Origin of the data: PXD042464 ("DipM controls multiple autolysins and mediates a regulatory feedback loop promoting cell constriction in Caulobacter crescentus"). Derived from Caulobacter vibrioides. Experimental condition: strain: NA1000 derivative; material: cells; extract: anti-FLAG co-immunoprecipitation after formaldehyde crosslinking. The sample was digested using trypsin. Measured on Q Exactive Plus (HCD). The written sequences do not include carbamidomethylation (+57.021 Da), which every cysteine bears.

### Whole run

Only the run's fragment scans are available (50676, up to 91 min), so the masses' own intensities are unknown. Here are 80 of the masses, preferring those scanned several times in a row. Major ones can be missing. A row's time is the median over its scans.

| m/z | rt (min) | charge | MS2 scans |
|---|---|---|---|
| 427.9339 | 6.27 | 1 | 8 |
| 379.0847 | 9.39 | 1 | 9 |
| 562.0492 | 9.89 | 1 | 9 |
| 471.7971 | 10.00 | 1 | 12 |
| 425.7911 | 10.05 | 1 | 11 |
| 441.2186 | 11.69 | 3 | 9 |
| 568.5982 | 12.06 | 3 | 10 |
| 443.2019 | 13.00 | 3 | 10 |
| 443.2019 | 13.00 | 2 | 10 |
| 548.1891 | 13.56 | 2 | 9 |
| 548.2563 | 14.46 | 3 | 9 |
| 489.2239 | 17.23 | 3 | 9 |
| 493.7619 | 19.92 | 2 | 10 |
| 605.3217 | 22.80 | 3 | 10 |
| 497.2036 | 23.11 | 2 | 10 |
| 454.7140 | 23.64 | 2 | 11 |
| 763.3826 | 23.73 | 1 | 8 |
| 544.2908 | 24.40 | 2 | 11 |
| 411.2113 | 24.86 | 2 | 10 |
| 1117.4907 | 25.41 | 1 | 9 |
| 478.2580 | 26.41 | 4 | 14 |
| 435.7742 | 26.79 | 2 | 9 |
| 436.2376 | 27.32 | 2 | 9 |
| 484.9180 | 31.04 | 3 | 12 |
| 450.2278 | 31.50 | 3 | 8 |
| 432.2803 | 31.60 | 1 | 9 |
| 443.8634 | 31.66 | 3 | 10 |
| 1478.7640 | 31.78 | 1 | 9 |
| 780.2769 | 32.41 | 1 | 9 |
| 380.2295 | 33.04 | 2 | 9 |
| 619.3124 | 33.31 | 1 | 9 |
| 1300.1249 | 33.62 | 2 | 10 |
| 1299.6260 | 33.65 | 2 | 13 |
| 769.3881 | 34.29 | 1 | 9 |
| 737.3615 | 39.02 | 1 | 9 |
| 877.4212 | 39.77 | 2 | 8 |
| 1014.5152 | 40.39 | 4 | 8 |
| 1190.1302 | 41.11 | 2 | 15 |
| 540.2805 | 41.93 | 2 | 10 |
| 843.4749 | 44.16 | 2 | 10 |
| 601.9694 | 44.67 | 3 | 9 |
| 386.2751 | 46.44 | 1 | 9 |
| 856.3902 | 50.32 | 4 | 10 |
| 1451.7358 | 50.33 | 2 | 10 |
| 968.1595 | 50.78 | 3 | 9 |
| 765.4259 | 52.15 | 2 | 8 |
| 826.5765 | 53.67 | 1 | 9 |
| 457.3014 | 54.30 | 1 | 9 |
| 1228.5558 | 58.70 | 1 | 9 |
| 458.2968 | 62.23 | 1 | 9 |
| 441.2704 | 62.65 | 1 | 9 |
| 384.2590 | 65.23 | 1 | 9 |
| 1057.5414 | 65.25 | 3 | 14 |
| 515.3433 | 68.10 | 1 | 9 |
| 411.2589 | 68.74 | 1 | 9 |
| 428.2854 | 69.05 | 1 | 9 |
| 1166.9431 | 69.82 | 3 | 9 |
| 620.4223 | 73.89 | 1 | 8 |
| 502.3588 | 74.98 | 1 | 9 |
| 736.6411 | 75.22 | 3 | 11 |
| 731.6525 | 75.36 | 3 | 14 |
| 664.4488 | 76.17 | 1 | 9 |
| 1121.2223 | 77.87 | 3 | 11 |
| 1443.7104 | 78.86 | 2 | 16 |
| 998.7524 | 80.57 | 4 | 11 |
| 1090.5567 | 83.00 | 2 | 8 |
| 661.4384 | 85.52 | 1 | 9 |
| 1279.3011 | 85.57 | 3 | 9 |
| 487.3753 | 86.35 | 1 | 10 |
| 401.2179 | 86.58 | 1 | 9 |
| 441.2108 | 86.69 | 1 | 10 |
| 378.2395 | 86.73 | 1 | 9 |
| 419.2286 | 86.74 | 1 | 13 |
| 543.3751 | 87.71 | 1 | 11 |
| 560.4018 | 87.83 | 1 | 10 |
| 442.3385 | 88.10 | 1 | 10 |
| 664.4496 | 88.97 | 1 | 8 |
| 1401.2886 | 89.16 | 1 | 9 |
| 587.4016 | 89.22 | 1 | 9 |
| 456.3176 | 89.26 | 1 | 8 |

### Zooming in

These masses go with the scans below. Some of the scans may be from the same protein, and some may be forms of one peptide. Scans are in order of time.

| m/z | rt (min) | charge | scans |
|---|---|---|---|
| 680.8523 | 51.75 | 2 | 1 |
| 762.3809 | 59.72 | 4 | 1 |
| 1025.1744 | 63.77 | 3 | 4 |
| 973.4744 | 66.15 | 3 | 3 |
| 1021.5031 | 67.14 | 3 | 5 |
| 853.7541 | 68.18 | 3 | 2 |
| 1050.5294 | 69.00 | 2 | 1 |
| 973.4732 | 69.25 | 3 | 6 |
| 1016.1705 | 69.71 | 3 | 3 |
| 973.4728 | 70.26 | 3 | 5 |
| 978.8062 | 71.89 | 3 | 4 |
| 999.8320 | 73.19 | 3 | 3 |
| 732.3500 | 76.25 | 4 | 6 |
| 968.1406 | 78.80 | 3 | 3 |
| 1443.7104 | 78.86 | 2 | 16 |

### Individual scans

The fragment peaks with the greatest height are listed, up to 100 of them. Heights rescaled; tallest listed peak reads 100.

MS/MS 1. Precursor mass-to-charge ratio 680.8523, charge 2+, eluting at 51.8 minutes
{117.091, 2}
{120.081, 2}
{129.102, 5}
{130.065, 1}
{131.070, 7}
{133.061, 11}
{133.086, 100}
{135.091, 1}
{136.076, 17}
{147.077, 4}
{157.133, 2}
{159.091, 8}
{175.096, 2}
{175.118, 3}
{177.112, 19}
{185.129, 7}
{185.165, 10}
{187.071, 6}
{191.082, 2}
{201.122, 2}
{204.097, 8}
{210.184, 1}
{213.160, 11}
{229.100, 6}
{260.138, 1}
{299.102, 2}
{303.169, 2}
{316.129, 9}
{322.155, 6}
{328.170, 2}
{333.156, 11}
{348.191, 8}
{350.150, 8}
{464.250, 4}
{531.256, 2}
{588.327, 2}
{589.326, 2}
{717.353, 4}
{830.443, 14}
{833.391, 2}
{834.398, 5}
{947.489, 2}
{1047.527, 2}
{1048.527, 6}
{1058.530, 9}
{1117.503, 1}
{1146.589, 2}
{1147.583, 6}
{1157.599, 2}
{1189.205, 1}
Peak labels: 133.061 y1, 204.097 y2, 303.169 y3, 531.256 y5, 717.353 b7, 830.443 b8, 464.250 b9^2, 1058.530 b10, 1157.599 b11, 187.071 y2-NH3
Best hit: KGMDTLALPMVAN [0.99]
Protein: Soluble lytic murein transglycosylase SdpA (sdpA, A0A0H3C7P1)

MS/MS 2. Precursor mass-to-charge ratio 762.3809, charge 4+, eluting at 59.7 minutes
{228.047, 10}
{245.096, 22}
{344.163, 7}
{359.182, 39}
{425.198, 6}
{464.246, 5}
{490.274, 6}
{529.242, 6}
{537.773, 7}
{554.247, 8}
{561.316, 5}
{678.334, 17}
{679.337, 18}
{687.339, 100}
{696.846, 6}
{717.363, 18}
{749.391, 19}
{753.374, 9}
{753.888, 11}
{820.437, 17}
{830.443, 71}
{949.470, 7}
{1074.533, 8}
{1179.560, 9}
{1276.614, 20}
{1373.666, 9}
Peak labels: 490.274 y3, 561.316 y4, 749.391 y6, 820.437 y7, 949.470 y8, 1179.560 y10, 1276.614 y11, 1373.666 y12, 687.339 y12^2, 717.363 b7, 359.182 b7^2, 830.443 b8, 464.246 b9^2, 1074.533 b10, 537.773 b10^2, 753.374 b14^2, 678.334 y12-H2O^2, 245.096 int PM(+15.99), 344.163 int PM(+15.99)V, 529.242 int PM(+15.99)VAN, 554.247 int PPTEE
Best hit: KGMDTLALPM(+15.99)VANFPAPPTEEASTAIW(+15.99)R [0.35]
Protein: Soluble lytic murein transglycosylase SdpA (sdpA, A0A0H3C7P1), if the peptide is right

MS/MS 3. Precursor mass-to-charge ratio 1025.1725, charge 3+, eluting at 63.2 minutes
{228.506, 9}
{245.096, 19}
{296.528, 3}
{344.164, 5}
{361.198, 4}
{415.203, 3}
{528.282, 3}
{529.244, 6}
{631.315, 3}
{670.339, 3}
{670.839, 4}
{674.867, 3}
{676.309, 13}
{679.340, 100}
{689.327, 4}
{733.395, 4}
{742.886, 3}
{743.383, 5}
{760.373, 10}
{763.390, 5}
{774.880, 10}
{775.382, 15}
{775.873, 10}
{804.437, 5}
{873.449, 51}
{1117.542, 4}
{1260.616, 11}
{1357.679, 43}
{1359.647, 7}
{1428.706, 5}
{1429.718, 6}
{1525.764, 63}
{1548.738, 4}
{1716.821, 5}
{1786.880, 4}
Peak labels: 361.198 y2, 733.395 y6, 804.437 y7, 1260.616 y11, 1357.679 y12, 679.340 y12^2, 1428.706 y13, 1525.764 y14, 763.390 y14^2, 1786.880 y16, 689.327 b6, 760.373 b7, 873.449 b8, 1117.542 b10, 1548.738 b14, 774.880 b14^2, 1716.821 b16, 670.339 y12-H2O^2, 670.839 y12-NH3^2, 245.096 int PM(+15.99), 344.164 int PM(+15.99)V, 415.203 int PM(+15.99)VA, 529.244 int PM(+15.99)VAN, 676.309 int PM(+15.99)VANF, 775.382 b14^2 M+1, 1429.718 y13 M+1
Best hit: (+43.01)-KGMDTLALPM(+15.99)VANFPAPPTEEASTAIWR [0.30]
Protein: Soluble lytic murein transglycosylase SdpA (sdpA, A0A0H3C7P1), if the peptide is right

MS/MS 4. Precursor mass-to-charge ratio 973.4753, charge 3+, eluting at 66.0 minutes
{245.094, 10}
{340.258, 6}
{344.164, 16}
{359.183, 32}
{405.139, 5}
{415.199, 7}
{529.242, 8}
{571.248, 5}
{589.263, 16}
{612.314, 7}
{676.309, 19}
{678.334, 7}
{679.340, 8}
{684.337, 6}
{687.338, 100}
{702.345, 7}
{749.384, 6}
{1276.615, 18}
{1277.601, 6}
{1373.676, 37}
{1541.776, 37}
Peak labels: 749.384 y6, 1276.615 y11, 1373.676 y12, 687.338 y12^2, 1541.776 y14, 405.139 b4, 589.263 b6, 702.345 b7, 359.183 y2-H2O, 678.334 y12-H2O^2, 571.248 b6-H2O, 684.337 b7-H2O, 245.094 int PM(+15.99), 344.164 int PM(+15.99)V, 415.199 int PM(+15.99)VA, 529.242 int PM(+15.99)VAN, 676.309 int PM(+15.99)VANF
Best hit: GMDTLALPM(+15.99)VANFPAPPTEEASTAIW(+15.99)R [0.30]
Protein: Soluble lytic murein transglycosylase SdpA (sdpA, A0A0H3C7P1), if the peptide is right

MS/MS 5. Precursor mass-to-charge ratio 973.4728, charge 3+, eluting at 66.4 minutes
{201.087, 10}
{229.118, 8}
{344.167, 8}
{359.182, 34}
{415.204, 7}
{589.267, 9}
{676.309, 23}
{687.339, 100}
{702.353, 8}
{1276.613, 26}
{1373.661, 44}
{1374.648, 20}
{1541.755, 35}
Peak labels: 1276.613 y11, 1373.661 y12, 687.339 y12^2, 1541.755 y14, 589.267 b6, 702.353 b7, 359.182 y2-H2O, 201.087 int EA, 415.204 int PM(+15.99)VA, 676.309 int PM(+15.99)VANF
Best hit: GMDTLALPM(+15.99)VANFPAPPTEEASTAIW(+15.99)R [0.25] / GMDTLALPM(+15.99)VANFPAPP(+15.99)TEEASTAIWR [0.10]
The fragments leave the site open.
Protein: Soluble lytic murein transglycosylase SdpA (sdpA, A0A0H3C7P1), if the peptide is right

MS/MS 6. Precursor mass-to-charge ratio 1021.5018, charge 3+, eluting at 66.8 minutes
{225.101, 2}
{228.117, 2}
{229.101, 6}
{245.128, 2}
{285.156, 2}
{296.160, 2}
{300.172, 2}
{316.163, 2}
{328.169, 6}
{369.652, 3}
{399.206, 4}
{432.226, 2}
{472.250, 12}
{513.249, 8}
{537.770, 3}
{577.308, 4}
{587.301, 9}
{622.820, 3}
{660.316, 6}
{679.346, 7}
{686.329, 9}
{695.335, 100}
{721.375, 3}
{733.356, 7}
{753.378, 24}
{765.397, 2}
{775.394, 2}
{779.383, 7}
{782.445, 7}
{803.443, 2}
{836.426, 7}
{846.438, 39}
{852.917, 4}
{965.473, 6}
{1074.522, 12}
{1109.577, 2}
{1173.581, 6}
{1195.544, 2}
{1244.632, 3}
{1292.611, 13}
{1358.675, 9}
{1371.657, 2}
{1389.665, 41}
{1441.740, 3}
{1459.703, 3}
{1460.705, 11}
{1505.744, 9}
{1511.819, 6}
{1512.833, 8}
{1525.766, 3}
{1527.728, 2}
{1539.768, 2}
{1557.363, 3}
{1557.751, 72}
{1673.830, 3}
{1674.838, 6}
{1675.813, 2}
Peak labels: 577.308 y4, 765.397 y6, 836.426 y7, 965.473 y8, 1195.544 y10, 1292.611 y11, 1389.665 y12, 695.335 y12^2, 1460.705 y13, 1557.751 y14, 779.383 y14^2, 852.917 y15^2, 733.356 b7, 846.438 b8, 472.250 b9^2, 1074.522 b10, 537.770 b10^2, 1173.581 b11, 587.301 b11^2, 1244.632 b12, 622.820 b12^2, 1358.675 b13, 1505.744 b14, 753.378 b14^2, 1673.830 b16, 245.128 y3-NH3^2, 1371.657 y12-H2O, 686.329 y12-H2O^2, 1539.768 y14-H2O, 782.445 b8-CH4SO, 1441.740 b14-CH4SO, 229.101 int PM, 285.156 int VAN, 296.160 int PPT, 316.163 int FPA, 328.169 int PMV, 399.206 int PMVA, 432.226 int VANF, 513.249 int PMVAN, 660.316 int PMVANF, 1674.838 b16 M+1
Best hit: KGM(+15.99)DTLALPMVANFPAPPTEEASTAIW(+31.99)R [0.85]
Protein: Soluble lytic murein transglycosylase SdpA (sdpA, A0A0H3C7P1)

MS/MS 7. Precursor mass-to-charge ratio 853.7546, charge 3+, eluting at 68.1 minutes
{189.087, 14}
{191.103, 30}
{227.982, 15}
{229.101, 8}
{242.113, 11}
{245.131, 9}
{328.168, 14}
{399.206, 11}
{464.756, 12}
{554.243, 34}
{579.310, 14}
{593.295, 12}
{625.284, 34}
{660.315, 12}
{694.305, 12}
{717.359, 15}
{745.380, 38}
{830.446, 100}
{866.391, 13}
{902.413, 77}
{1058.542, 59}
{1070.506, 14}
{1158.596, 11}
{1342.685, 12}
Against scan 1, the neutral mass is about 1198.55 Da heavier. Recurring here: scan 1's b7, b8 and b10.
Peak labels: 191.103 y2, 902.413 y9, 1070.506 y11, 717.359 b7, 830.446 b8, 1058.542 b10, 579.310 b11^2, 1342.685 b13, 745.380 b14^2, 189.087 int ST, 229.101 int PM, 245.131 int FP, 328.168 int PMV, 399.206 int PMVA, 554.243 int PPTEE, 593.295 int PAPPTE, 625.284 int PPTEEA, 660.315 int PMVANF
Best hit: KGMDTLALPMVANFPAPPTEEASTA [0.90]
Protein: Soluble lytic murein transglycosylase SdpA (sdpA, A0A0H3C7P1)

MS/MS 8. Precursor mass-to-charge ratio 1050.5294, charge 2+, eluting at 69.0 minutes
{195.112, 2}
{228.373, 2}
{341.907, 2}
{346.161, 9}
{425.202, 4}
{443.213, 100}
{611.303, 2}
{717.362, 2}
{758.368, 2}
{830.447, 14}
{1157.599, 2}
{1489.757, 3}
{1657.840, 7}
Relative to scan 7, the neutral mass is about 459.20 Da lighter. Recurring here: that scan's b7 and b8. Shifted by that mass: scan 7's y9 to 443.213 (y4 here), y11 to 611.303 (y6 here).
Peak labels: 346.161 y3, 443.213 y4, 611.303 y6, 758.368 y7, 717.362 b7, 830.447 b8, 1157.599 b11, 1489.757 b14, 1657.840 b16, 425.202 y4-H2O, 195.112 int PP
Best hit: KGMDTLALPMVANFPAPPTE [0.90]
Protein: Soluble lytic murein transglycosylase SdpA (sdpA, A0A0H3C7P1)

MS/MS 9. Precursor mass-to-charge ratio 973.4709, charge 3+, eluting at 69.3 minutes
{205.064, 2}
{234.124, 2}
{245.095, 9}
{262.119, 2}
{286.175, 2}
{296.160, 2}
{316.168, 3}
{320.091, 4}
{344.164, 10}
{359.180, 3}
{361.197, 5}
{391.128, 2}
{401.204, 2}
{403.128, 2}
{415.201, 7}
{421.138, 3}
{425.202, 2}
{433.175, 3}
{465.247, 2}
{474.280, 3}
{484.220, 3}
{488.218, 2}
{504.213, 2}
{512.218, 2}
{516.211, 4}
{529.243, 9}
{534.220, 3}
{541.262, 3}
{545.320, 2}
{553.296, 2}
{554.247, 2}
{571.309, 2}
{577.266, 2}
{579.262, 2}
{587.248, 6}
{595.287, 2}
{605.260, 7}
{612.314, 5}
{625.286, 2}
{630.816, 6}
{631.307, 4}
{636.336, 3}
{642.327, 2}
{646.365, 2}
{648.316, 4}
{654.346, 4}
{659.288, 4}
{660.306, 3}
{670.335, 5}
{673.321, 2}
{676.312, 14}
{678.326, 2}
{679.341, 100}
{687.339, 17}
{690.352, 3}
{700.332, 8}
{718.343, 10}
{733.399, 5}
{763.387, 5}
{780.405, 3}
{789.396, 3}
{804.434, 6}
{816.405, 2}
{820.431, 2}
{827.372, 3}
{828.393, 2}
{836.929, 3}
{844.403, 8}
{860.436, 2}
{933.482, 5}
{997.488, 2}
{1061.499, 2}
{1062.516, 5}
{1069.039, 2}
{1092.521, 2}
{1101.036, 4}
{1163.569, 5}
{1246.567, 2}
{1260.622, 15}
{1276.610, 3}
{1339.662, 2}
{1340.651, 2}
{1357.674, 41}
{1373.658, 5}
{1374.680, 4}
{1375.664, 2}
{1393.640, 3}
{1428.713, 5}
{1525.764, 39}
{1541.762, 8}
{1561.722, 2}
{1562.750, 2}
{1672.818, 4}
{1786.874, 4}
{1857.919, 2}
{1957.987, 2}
Peak labels: 361.197 y2, 474.280 y3, 545.320 y4, 646.365 y5, 733.399 y6, 804.434 y7, 933.482 y8, 1062.516 y9, 1163.569 y10, 1260.622 y11, 630.816 y11^2, 1357.674 y12, 679.341 y12^2, 1428.713 y13, 1525.764 y14, 763.387 y14^2, 1672.818 y15, 836.929 y15^2, 1786.874 y16, 1857.919 y17, 1101.036 y20^2, 205.064 b2, 320.091 b3, 421.138 b4, 534.220 b5, 605.260 b6, 718.343 b7, 1061.499 b10, 1246.567 b12, 1393.640 b13, 1561.722 b15, 1339.662 y12-H2O, 1340.651 y12-NH3, 670.335 y12-H2O^2, 1069.039 y20-CH4SO^2, 1092.521 y20-NH3^2, 403.128 b4-H2O, 516.211 b5-H2O, 541.262 b6-CH4SO, 587.248 b6-H2O, 654.346 b7-CH4SO, 700.332 b7-H2O, 577.266 a6, 690.352 a7, 234.124 int NF-CO, 245.095 int PM(+15.99), 262.119 int NF, 286.175 int TLA, 296.160 int PPT, 344.164 int PM(+15.99)V, 401.204 int DTLA, 415.201 int PM(+15.99)VA, 425.202 int PPTE, 529.243 int PM(+15.99)VAN, 554.247 int PPTEE, 625.286 int PPTEEA, 676.312 int PM(+15.99)VANF
Best hit: GM(+15.99)DTLALPM(+15.99)VANFPAPPTEEASTAIWR [0.99]
Protein: Soluble lytic murein transglycosylase SdpA (sdpA, A0A0H3C7P1)

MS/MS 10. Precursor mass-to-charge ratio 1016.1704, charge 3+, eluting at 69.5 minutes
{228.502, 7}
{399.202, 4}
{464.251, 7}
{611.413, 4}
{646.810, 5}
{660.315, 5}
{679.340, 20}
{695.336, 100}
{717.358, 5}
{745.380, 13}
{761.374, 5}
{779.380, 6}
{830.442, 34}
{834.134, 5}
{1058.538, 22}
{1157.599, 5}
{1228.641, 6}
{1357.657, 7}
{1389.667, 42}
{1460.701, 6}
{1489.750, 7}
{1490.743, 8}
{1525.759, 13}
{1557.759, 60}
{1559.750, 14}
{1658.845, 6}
Peak labels: 646.810 y11^2, 1389.667 y12, 695.336 y12^2, 1460.701 y13, 1557.759 y14, 779.380 y14^2, 717.358 b7, 830.442 b8, 464.251 b9^2, 1058.538 b10, 1157.599 b11, 1228.641 b12, 1489.750 b14, 745.380 b14^2, 399.202 int PMVA, 660.315 int PMVANF, 1490.743 b14 M+1
Best hit: KGMDTLALPMVANFPAPPTEEASTAIW(+31.99)R [0.35]
Protein: Soluble lytic murein transglycosylase SdpA (sdpA, A0A0H3C7P1), if the peptide is right

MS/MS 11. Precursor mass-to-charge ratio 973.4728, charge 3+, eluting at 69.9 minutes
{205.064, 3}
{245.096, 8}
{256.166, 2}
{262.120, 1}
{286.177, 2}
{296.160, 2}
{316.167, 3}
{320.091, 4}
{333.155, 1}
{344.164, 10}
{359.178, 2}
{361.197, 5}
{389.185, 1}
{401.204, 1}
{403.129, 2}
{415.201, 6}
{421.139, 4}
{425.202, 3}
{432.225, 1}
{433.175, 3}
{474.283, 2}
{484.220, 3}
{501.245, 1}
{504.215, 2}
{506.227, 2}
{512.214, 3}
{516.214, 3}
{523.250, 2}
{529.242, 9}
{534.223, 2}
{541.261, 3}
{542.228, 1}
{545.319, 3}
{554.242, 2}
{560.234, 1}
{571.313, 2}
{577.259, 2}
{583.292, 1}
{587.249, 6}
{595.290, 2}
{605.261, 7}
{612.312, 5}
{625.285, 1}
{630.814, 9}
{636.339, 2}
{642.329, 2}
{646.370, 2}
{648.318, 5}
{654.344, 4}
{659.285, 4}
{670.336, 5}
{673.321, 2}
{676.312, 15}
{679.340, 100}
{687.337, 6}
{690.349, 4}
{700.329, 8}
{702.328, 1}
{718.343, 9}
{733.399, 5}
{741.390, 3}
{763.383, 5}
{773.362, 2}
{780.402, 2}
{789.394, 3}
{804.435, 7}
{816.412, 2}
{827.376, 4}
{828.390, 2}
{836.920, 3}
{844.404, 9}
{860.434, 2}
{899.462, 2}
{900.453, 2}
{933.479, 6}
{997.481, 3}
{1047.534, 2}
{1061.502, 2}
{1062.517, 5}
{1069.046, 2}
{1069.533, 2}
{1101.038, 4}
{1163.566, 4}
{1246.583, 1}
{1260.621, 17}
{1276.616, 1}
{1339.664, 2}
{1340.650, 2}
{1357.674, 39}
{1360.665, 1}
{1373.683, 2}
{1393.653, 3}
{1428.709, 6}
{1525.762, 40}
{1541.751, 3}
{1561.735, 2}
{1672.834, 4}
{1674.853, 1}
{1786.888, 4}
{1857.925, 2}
The same precursor as scan 9. The peaks in common include that scan's y13, y14, y14^2, y15, y15^2, y16, y17 and y20^2.
Peak labels: 361.197 y2, 474.283 y3, 545.319 y4, 646.370 y5, 733.399 y6, 804.435 y7, 933.479 y8, 1062.517 y9, 1163.566 y10, 1260.621 y11, 630.814 y11^2, 1357.674 y12, 679.340 y12^2, 1428.709 y13, 1525.762 y14, 763.383 y14^2, 1672.834 y15, 836.920 y15^2, 1786.888 y16, 1857.925 y17, 1101.038 y20^2, 205.064 b2, 320.091 b3, 421.139 b4, 534.223 b5, 605.261 b6, 718.343 b7, 1061.502 b10, 1246.583 b12, 1393.653 b13, 1561.735 b15, 523.250 y9-NH3^2, 1339.664 y12-H2O, 1340.650 y12-NH3, 670.336 y12-H2O^2, 1069.046 y20-CH4SO^2, 403.129 b4-H2O, 516.214 b5-H2O, 541.261 b6-CH4SO, 587.249 b6-H2O, 654.344 b7-CH4SO, 700.329 b7-H2O, 506.227 a5, 690.349 a7, 245.096 int PM(+15.99), 262.120 int NF, 286.177 int TLA, 296.160 int PPT, 316.167 int FPA, 333.155 int ANF, 344.164 int PM(+15.99)V, 401.204 int DTLA, 415.201 int PM(+15.99)VA, 425.202 int PPTE, 432.225 int VANF, 529.242 int PM(+15.99)VAN, 554.242 int PPTEE, 625.285 int PPTEEA, 676.312 int PM(+15.99)VANF
Best hit: GM(+15.99)DTLALPM(+15.99)VANFPAPPTEEASTAIWR [0.99]
Protein: Soluble lytic murein transglycosylase SdpA (sdpA, A0A0H3C7P1)

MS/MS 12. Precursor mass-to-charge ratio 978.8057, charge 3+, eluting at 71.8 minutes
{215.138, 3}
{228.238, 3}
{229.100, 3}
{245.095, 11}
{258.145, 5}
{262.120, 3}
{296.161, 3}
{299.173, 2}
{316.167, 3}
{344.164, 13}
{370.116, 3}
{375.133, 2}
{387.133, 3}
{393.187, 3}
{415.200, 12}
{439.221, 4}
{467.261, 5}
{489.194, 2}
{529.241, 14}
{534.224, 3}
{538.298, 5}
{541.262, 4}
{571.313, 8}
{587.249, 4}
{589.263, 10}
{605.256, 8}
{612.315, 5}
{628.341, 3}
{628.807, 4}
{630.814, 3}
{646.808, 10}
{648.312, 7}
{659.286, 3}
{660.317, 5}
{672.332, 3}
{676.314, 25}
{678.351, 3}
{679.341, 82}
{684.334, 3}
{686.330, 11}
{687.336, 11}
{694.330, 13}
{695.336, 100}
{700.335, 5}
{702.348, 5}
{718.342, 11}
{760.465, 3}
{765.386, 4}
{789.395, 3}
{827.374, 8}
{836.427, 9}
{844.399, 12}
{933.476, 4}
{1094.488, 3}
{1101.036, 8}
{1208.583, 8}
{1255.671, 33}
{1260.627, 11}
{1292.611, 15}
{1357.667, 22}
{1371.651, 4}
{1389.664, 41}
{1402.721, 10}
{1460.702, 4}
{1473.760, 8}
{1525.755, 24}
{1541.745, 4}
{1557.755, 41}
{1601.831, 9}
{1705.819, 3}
Peak labels: 393.187 y2, 678.351 y5, 765.386 y6, 836.427 y7, 1292.611 y11, 646.808 y11^2, 1389.664 y12, 695.336 y12^2, 1460.702 y13, 1557.755 y14, 534.224 b5, 605.256 b6, 718.342 b7, 1371.651 y12-H2O, 686.330 y12-H2O^2, 844.399 y15-NH3^2, 541.262 b6-CH4SO, 587.249 b6-H2O, 700.335 b7-H2O, 296.161 int PPT, 316.167 int FPA, 660.317 int PMVANF
Best hit: GM(+15.99)DTLALPMVANFPAPPTEEASTAIW(+31.99)R [0.35]
Protein: Soluble lytic murein transglycosylase SdpA (sdpA, A0A0H3C7P1), if the peptide is right

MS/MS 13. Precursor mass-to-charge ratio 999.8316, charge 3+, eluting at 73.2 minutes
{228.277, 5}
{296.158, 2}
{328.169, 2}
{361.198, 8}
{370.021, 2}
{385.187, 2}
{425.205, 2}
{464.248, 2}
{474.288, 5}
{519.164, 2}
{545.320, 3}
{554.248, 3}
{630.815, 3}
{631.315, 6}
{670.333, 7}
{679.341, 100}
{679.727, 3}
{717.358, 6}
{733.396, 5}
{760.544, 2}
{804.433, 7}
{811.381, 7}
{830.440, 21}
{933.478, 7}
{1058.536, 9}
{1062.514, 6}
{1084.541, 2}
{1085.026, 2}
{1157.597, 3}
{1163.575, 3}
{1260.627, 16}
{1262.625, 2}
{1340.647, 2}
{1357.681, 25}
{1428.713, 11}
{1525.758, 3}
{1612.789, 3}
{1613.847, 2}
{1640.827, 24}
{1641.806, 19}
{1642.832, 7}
Relative to scan 7, the neutral mass is about 438.23 Da heavier. Recurring here: that scan's b7, b8 and b10.
Peak labels: 361.198 y2, 474.288 y3, 545.320 y4, 733.396 y6, 804.433 y7, 933.478 y8, 1062.514 y9, 1163.575 y10, 1260.627 y11, 630.815 y11^2, 1357.681 y12, 679.341 y12^2, 1428.713 y13, 1525.758 y14, 1084.541 y20^2, 717.358 b7, 830.440 b8, 464.248 b9^2, 1058.536 b10, 1157.597 b11, 1640.827 b16, 1262.625 b25^2, 1340.647 y12-NH3, 670.333 y12-H2O^2, 296.158 int PPT, 328.169 int PMV, 425.205 int PPTE, 554.248 int PPTEE
Best hit: KGMDTLALPMVAN(-17.03)FPAPPTEEASTAIWR [0.70]
Protein: Soluble lytic murein transglycosylase SdpA (sdpA, A0A0H3C7P1), if the peptide is right

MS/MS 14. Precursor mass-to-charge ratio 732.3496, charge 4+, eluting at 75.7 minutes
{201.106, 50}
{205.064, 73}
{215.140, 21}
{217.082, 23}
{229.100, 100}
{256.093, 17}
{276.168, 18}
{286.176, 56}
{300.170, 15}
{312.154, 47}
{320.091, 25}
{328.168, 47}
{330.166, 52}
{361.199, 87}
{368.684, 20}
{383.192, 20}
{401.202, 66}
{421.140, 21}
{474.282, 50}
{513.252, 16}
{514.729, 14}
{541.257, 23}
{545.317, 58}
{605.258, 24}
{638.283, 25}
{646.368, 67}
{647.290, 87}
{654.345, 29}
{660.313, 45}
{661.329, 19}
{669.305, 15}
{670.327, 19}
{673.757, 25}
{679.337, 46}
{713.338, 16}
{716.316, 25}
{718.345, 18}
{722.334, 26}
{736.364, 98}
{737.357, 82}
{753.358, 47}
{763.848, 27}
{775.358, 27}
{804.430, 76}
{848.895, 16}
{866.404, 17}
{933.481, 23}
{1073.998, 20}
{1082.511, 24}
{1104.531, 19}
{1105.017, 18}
Relative to scan 11, this peptide measures about 7.97 Da heavier. The peaks in common include scan 11's b6, b7, y2, y3, y4, y5, y7 and y8. Moved by the same mass, divided by the ion's charge: that scan's y20^2 to 1105.017.
Peak labels: 361.199 y2, 474.282 y3, 545.317 y4, 646.368 y5, 804.430 y7, 933.481 y8, 775.358 y14^2, 848.895 y15^2, 1105.017 y20^2, 205.064 b2, 320.091 b3, 421.140 b4, 605.258 b6, 718.345 b7, 256.093 b3-CH4SO, 541.257 b6-CH4SO, 654.345 b7-CH4SO, 286.176 int TLA, 312.154 int DTL-H2O, 328.168 int PMV, 330.166 int DTL, 401.202 int DTLA, 513.252 int PMVAN, 660.313 int PMVANF
Best hit: GM(+15.99)DTLALPMVANFPAPPTEEASTAIWR + an aluminium ion in place of three protons (+23.958 Da) (site open) [0.90]
Protein: Soluble lytic murein transglycosylase SdpA (sdpA, A0A0H3C7P1)

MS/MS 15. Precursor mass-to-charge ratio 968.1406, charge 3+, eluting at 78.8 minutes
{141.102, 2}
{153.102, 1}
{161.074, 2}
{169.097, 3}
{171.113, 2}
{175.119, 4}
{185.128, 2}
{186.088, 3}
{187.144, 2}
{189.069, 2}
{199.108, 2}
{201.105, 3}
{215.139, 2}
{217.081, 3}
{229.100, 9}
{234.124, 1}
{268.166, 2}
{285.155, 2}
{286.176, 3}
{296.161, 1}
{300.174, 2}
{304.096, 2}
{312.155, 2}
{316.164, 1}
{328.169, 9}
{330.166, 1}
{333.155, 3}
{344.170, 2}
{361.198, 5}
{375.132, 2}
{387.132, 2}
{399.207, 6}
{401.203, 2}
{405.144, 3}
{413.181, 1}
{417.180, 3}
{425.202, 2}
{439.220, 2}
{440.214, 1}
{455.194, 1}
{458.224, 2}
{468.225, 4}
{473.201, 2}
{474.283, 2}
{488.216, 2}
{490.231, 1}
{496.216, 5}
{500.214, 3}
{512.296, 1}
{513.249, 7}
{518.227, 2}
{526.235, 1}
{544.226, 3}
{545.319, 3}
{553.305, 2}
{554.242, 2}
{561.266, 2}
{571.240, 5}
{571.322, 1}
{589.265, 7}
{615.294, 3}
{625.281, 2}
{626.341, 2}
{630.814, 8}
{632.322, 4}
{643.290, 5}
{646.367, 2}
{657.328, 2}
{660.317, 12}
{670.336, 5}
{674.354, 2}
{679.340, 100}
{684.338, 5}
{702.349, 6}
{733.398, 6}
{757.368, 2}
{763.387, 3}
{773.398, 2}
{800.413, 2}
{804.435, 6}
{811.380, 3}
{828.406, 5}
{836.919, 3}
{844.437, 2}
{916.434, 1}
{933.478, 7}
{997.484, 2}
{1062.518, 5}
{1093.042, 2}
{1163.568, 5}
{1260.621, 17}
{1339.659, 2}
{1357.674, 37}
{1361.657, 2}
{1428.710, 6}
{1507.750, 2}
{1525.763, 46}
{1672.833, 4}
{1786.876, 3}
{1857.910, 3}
Against scan 9, this peptide measures about 15.99 Da lighter. Recurring here: scan 9's y12^2, y13, y14, y14^2, y15, y15^2, y16 and y17. Moved by the same mass: scan 9's b2 to 189.069, b3 to 304.096, b4 to 405.144, b5 to 518.227, b6 to 589.265.
Peak labels: 175.119 y1, 361.198 y2, 474.283 y3, 545.319 y4, 646.367 y5, 733.398 y6, 804.435 y7, 933.478 y8, 1062.518 y9, 1163.568 y10, 1260.621 y11, 630.814 y11^2, 1357.674 y12, 679.340 y12^2, 1428.710 y13, 1525.763 y14, 763.387 y14^2, 1672.833 y15, 836.919 y15^2, 1786.876 y16, 1857.910 y17, 189.069 b2, 304.096 b3, 405.144 b4, 518.227 b5, 589.265 b6, 702.349 b7, 344.170 y2-NH3, 1339.659 y12-H2O, 670.336 y12-H2O^2, 1507.750 y14-H2O, 828.406 y15-NH3^2, 387.132 b4-H2O, 500.214 b5-H2O, 684.338 b7-H2O, 161.074 a2, 490.231 a5, 561.266 a6, 674.354 a7, 141.102 int PA-CO, 169.097 int PA, 171.113 int VA, 185.128 int LA, 186.088 int AN, 187.144 int TL-CO, 199.108 int PT, 215.139 int TL, 217.081 int DT, 268.166 int TLA-H2O, 285.155 int VAN, 286.176 int TLA, 296.161 int PPT, 312.155 int DTL-H2O, 316.164 int FPA, 330.166 int DTL, 333.155 int ANF, 401.203 int DTLA, 425.202 int PPTE, 554.242 int PPTEE, 625.281 int PPTEEA
Best hit: GMDTLALPM(+15.99)VANFPAPPTEEASTAIWR [0.99]
Protein: Soluble lytic murein transglycosylase SdpA (sdpA, A0A0H3C7P1)

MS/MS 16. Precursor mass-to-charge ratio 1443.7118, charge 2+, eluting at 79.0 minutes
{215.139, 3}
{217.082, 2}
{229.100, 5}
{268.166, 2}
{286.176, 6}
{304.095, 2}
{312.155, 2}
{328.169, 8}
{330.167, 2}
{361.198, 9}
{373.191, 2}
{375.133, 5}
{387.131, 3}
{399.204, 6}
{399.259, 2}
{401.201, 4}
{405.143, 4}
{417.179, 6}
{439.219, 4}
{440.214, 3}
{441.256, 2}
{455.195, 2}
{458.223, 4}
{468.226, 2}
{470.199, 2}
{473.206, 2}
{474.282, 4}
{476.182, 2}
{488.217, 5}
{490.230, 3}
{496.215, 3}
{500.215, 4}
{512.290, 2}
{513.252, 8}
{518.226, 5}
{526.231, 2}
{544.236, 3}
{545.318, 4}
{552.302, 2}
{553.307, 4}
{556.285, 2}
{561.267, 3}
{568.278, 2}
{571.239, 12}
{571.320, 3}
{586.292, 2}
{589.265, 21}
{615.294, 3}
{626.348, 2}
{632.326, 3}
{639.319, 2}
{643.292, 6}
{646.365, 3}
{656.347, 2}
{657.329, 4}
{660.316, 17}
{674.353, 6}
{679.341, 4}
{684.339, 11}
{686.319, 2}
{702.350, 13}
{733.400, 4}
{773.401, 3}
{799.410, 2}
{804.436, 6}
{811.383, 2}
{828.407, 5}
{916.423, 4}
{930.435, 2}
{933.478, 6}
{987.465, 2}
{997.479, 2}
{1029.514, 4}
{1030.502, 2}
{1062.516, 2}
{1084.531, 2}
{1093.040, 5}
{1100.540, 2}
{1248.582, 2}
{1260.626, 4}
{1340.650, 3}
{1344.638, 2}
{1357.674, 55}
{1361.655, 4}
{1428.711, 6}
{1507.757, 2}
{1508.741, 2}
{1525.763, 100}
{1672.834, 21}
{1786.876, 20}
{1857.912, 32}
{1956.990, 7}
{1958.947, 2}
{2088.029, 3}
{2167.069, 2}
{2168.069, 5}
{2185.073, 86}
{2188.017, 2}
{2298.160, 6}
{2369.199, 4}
Compared with scan 15, the neutral mass is about 15.99 Da lighter. The peaks in common include that scan's y9, y11, y12, y13, y14, y15, y16 and y17.
Peak labels: 361.198 y2, 474.282 y3, 545.318 y4, 646.365 y5, 733.400 y6, 804.436 y7, 933.478 y8, 1062.516 y9, 1260.626 y11, 1357.674 y12, 1428.711 y13, 1525.763 y14, 1672.834 y15, 1786.876 y16, 1857.912 y17, 1956.990 y18, 2088.029 y19, 2185.073 y20, 1093.040 y20^2, 2298.160 y21, 2369.199 y22, 304.095 b3, 405.143 b4, 518.226 b5, 589.265 b6, 702.350 b7, 799.410 b8, 930.435 b9, 1029.514 b10, 1100.540 b11, 1361.655 b13, 1340.650 y12-NH3, 1507.757 y14-H2O, 1508.741 y14-NH3, 828.407 y15-NH3^2, 2167.069 y20-H2O, 2168.069 y20-NH3, 1084.531 y20-NH3^2, 387.131 b4-H2O, 500.215 b5-H2O, 684.339 b7-H2O, 1344.638 b13-NH3, 490.230 a5, 561.267 a6, 674.353 a7, 215.139 int TL, 217.082 int DT, 229.100 int PM, 268.166 int TLA-H2O, 286.176 int TLA, 312.155 int DTL-H2O, 328.169 int PMV, 330.167 int DTL, 399.204 int PMVA, 399.259 int TLAL, 401.201 int DTLA, 441.256 int LPMV, 513.252 int PMVAN, 660.316 int PMVANF
Best hit: GMDTLALPMVANFPAPPTEEASTAIWR [0.99]
Protein: Soluble lytic murein transglycosylase SdpA (sdpA, A0A0H3C7P1)

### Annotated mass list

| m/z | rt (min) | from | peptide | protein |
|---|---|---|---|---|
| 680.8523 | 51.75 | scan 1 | KGMDTLALPMVAN | sdpA |
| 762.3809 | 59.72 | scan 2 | KGMDTLALPM(+15.99)VANFPAPPTEEASTAIW(+15.99)R (only a guess) | sdpA, if the peptide is right |
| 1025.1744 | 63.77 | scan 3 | (+43.01)-KGMDTLALPM(+15.99)VANFPAPPTEEASTAIWR (only a guess) | sdpA, if the peptide is right |
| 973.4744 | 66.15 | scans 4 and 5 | GMDTLALPM(+15.99)VANFPAPPTEEASTAIW(+15.99)R (only a guess) | sdpA, if the peptide is right |
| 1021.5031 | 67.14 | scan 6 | KGM(+15.99)DTLALPMVANFPAPPTEEASTAIW(+31.99)R | sdpA |
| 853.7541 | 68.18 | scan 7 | KGMDTLALPMVANFPAPPTEEASTA | sdpA |
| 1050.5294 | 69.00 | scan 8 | KGMDTLALPMVANFPAPPTE | sdpA |
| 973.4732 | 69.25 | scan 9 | GM(+15.99)DTLALPM(+15.99)VANFPAPPTEEASTAIWR | sdpA |
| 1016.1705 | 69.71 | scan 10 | KGMDTLALPMVANFPAPPTEEASTAIW(+31.99)R (only a guess) | sdpA, if the peptide is right |
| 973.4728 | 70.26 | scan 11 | GM(+15.99)DTLALPM(+15.99)VANFPAPPTEEASTAIWR | sdpA |
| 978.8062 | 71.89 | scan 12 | GM(+15.99)DTLALPMVANFPAPPTEEASTAIW(+31.99)R (only a guess) | sdpA, if the peptide is right |
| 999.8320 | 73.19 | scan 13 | KGMDTLALPMVAN(-17.03)FPAPPTEEASTAIWR (uncertain) | sdpA, if the peptide is right |
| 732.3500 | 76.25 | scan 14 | GM(+15.99)DTLALPMVANFPAPPTEEASTAIWR, carrying an aluminium ion in place of three protons (+23.958 Da) at an undetermined site | sdpA |
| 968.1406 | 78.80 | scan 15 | GMDTLALPM(+15.99)VANFPAPPTEEASTAIWR | sdpA |
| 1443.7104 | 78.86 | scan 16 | GMDTLALPMVANFPAPPTEEASTAIWR | sdpA |

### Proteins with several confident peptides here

- Scans 1, 6, 7, 8, 9, 11, 14, 15 and 16: 5 peptides of Soluble lytic murein transglycosylase SdpA (sdpA, A0A0H3C7P1). These scans cover residues 278-305 of its 699 residues. Scans 2, 3, 4, 5, 10, 12 and 13 may belong here too.